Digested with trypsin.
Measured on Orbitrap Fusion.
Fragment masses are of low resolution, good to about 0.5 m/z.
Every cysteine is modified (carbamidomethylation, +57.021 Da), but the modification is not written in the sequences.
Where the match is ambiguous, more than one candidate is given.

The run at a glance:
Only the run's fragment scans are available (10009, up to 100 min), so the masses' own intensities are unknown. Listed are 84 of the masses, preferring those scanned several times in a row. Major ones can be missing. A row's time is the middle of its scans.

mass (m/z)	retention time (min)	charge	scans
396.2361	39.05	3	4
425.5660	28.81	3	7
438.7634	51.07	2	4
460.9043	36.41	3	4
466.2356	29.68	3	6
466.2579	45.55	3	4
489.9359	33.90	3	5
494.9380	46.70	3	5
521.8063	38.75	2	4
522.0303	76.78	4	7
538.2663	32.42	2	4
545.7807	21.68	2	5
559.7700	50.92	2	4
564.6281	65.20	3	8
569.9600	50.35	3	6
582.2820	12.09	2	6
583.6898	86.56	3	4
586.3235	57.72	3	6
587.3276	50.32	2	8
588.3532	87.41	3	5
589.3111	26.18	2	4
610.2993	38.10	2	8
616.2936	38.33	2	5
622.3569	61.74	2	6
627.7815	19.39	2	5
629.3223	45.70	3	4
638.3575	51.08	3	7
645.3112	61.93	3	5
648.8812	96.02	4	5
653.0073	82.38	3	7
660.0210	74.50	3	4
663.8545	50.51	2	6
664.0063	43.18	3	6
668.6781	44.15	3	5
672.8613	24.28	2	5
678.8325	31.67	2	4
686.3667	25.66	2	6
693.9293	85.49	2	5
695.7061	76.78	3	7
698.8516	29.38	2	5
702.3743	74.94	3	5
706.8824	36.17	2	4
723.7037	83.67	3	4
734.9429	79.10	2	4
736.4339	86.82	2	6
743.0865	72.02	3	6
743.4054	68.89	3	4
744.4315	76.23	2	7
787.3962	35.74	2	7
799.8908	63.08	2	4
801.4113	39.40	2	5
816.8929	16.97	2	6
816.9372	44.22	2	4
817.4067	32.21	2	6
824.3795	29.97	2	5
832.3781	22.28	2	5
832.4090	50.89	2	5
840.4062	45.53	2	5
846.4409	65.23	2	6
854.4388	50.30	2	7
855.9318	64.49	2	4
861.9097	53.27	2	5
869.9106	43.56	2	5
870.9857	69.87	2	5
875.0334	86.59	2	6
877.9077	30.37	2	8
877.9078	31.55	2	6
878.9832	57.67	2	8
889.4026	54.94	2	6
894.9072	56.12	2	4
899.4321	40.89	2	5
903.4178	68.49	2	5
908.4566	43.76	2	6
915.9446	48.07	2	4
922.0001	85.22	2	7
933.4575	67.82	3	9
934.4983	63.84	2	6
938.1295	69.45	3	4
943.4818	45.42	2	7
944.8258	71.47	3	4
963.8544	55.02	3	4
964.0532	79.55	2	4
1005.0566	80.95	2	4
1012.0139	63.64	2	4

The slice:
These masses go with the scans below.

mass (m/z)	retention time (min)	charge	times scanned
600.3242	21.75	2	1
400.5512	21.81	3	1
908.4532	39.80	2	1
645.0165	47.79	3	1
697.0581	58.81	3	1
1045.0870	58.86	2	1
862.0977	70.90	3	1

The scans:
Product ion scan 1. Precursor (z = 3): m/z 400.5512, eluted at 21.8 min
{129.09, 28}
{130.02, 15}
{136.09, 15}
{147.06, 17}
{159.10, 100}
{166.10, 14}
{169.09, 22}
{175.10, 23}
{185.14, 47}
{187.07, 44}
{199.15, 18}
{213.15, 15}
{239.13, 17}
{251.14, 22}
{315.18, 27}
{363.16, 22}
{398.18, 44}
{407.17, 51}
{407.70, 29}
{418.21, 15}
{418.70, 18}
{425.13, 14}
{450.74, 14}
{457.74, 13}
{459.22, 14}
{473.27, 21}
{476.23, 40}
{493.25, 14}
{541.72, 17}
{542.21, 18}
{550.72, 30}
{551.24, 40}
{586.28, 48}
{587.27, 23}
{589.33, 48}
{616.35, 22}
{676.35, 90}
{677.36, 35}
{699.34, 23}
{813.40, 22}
Explained peaks: y1 +R = 175.10 | y3 +TS = 363.16 | y4 +I = 476.23 | y5 +I = 589.33 | y6 +S = 676.35 | y7 +H = 813.40 | y7 2+ = 407.17 | y8 2+ +T = 457.74 | y9 2+ +A = 493.25 | y10 2+ +D = 551.24 | y4-NH3 = 459.22 | y10-H2O 2+ = 541.72 | a2 = 187.07 | y6 isotope = 677.36
Rank 1: VDATHSIITSR - secure

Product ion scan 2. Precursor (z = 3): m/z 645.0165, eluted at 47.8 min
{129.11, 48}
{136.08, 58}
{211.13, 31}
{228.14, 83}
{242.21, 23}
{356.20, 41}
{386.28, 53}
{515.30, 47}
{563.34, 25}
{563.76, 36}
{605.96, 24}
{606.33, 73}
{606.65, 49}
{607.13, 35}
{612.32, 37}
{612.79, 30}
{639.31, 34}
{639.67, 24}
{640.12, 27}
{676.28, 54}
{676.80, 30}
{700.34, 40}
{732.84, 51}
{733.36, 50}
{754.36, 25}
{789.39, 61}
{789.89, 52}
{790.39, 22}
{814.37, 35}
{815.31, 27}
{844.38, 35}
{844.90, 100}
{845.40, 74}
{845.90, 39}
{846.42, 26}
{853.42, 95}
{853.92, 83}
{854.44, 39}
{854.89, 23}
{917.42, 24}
Explained peaks: y3 +PNR = 386.28 | y4 +E = 515.30 | y6 +GK = 700.34 | y7 +N = 814.37 | y10 2+ +DFF = 612.79 | y11 2+ +K = 676.28 | y12 2+ +I = 732.84 | y13 2+ +L = 789.39 | y14 2+ +Q = 853.42 | y15 2+ +Q = 917.42 | b2 +VQ = 228.14 | b3 +Q = 356.20 | b2-NH3 = 211.13 | p-H2O 3+ = 639.31
Rank 1: VQQLIKDFFNGKEPNR - secure

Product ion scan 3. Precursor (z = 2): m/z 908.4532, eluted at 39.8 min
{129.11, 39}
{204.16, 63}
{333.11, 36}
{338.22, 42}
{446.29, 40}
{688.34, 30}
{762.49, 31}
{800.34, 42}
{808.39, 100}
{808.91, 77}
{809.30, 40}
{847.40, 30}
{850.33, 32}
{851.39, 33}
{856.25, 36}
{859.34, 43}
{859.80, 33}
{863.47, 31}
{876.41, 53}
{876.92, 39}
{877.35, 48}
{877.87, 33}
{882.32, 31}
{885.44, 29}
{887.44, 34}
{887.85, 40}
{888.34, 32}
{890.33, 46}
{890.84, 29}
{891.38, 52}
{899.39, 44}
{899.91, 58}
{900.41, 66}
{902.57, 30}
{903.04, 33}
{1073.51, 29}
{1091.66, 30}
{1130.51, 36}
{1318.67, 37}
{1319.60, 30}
Explained peaks: y2 +GK = 204.16 | y3 +E = 333.11 | y4 +L = 446.29 | y6 +EL = 688.34 | y11 = 1073.51 | y12 +G = 1130.51 | y14 +ST = 1318.67 | y16 2+ +HC = 808.39 | b3 +VTH = 338.22 | b8 = 800.34 | y1-H2O = 129.11 | p-H2O 2+ = 899.39 | y14 isotope = 1319.60
Rank 1: VTHCSTGGGASLELLEGK - secure

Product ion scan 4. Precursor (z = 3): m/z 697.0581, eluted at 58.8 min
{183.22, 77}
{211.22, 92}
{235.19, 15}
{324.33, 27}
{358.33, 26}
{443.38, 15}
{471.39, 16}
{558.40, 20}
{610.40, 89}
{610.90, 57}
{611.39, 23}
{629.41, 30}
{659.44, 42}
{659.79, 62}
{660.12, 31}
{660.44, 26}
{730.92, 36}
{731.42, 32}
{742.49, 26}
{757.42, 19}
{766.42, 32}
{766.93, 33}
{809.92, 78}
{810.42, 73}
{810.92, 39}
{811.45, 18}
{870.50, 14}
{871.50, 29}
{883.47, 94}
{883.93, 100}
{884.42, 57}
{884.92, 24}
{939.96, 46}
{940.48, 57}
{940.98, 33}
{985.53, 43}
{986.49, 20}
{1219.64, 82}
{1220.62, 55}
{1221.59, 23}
Explained peaks: y7 = 742.49 | y8 +E = 871.50 | y9 +N = 985.53 | y11 +PH = 1219.64 | y15 2+ = 766.42 | y16 2+ +S = 809.92 | y17 2+ +F = 883.93 | y18 2+ +L = 940.48 | y19 3+ +P = 659.44 | b2 +IP = 211.22 | b3 +L = 324.33 | b4 +F = 471.39 | b5 +S = 558.40 | b8 +AAG = 757.42 | b9 +L = 870.50 | a2 = 183.22 | a4 = 443.38 | y6 or b6 = 629.41 | y14 2+ or b14 2+ = 730.92 | y9 isotope = 986.49 | y11 isotope = 1220.62
Rank 1: IPLFSAAGLPHNEIGAQIAR(+14.02) - outside chance; alternatively IPLFSAAGLPHNE(+14.02)IGAQIAR - outside chance
Too few site-determining ions to place the modification firmly.

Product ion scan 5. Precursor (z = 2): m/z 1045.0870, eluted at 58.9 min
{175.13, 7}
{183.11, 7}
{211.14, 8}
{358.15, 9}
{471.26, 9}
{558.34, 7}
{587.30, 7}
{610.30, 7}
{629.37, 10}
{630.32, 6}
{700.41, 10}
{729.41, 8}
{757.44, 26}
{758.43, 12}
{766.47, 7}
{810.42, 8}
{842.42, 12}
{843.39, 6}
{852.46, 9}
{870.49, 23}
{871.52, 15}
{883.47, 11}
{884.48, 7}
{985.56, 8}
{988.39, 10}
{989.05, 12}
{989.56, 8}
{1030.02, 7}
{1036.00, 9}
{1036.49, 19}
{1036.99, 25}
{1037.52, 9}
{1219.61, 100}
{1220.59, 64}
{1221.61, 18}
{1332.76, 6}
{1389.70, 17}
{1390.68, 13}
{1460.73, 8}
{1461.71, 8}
Explained peaks: y1 +R = 175.13 | y8 = 871.52 | y9 +N = 985.56 | y11 +PH = 1219.61 | y11 2+ = 610.30 | y12 +L = 1332.76 | y13 +G = 1389.70 | y14 +A = 1460.73 | y16 2+ +SA = 810.42 | y17 2+ +F = 883.47 | y19 2+ +PL = 988.39 | b2 +IP = 211.14 | b4 +LF = 471.26 | b6 +SA = 629.37 | b7 +A = 700.41 | b8 +G = 757.44 | b9 +L = 870.49 | b9-H2O = 852.46 | a2 = 183.11 | a8 = 729.41 | a9 = 842.42 | p-H2O 2+ = 1036.00 | b8 isotope = 758.43 | y11 isotope = 1220.59 | y13 isotope = 1390.68 | y14 isotope = 1461.71
Rank 1: IPLFSAAGLPHNE(+14.02)IGAQIAR - favoured

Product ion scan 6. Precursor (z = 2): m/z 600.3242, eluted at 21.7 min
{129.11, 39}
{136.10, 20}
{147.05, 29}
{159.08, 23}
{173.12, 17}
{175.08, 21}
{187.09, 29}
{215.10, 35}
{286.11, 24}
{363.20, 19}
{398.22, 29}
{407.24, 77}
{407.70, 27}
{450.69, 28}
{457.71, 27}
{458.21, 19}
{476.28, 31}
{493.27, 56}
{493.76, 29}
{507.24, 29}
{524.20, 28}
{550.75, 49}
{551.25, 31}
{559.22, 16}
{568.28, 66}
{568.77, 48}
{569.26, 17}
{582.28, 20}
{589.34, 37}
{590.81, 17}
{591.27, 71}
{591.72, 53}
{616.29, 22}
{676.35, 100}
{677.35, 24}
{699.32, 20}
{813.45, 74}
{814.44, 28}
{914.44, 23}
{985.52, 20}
Same neutral mass as scan 1, at another charge and at about the same time. The peaks in common include that scan's y4, y5, y6, y7, y7 2+, y8 2+, y9 2+ and y10 2+.
Explained peaks: y1 +R = 175.08 | y3 +TS = 363.20 | y4 +I = 476.28 | y5 +I = 589.34 | y6 +S = 676.35 | y7 +H = 813.45 | y7 2+ = 407.24 | y8 +T = 914.44 | y8 2+ = 457.71 | y9 +A = 985.52 | y9 2+ = 493.27 | y10 2+ +D = 550.75 | b2 +VD = 215.10 | b3 +A = 286.11 | b5 +TH = 524.20 | y7-H2O 2+ = 398.22 | a2 = 187.09 | p-H2O 2+ = 591.27 | y6 isotope = 677.35 | y7 isotope = 814.44
Rank 1: VDATHSIITSR - secure

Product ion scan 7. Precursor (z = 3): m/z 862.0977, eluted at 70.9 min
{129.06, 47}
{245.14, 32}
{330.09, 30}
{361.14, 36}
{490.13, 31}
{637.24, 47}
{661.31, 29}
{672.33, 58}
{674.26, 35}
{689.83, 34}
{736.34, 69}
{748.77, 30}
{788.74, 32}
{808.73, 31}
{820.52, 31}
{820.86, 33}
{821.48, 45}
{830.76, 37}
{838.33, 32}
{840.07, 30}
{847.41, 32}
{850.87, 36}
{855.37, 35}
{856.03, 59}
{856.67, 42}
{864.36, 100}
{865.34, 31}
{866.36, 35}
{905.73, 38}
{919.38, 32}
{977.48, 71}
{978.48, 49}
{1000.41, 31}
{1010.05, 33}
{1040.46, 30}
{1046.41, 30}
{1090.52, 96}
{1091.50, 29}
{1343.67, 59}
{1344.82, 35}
Explained peaks: y3 +GER = 361.14 | y4 +E = 490.13 | y5 +F = 637.24 | y6 +V = 736.34 | y7 +Q = 864.36 | y8 +I = 977.48 | y9 +L = 1090.52 | y12 +PGV = 1343.67 | y12 2+ = 672.33 | y15 2+ +DNQ = 850.87 | b8-H2O = 866.36 | p-H2O 3+ = 856.03 | y7 isotope = 865.34 | y8 isotope = 978.48 | y9 isotope = 1091.50 | y12 isotope = 1344.82
Rank 1: AQTFTTYADNQPGVLIQVFEGER - probable

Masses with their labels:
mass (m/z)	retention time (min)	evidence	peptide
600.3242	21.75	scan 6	VDATHSIITSR
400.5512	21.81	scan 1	VDATHSIITSR
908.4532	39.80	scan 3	VTHCSTGGGASLELLEGK
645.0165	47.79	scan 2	VQQLIKDFFNGKEPNR
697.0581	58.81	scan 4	IPLFSAAGLPHNEIGAQIAR(+14.02) (only a guess)
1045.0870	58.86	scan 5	IPLFSAAGLPHNE(+14.02)IGAQIAR (uncertain)
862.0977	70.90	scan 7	AQTFTTYADNQPGVLIQVFEGER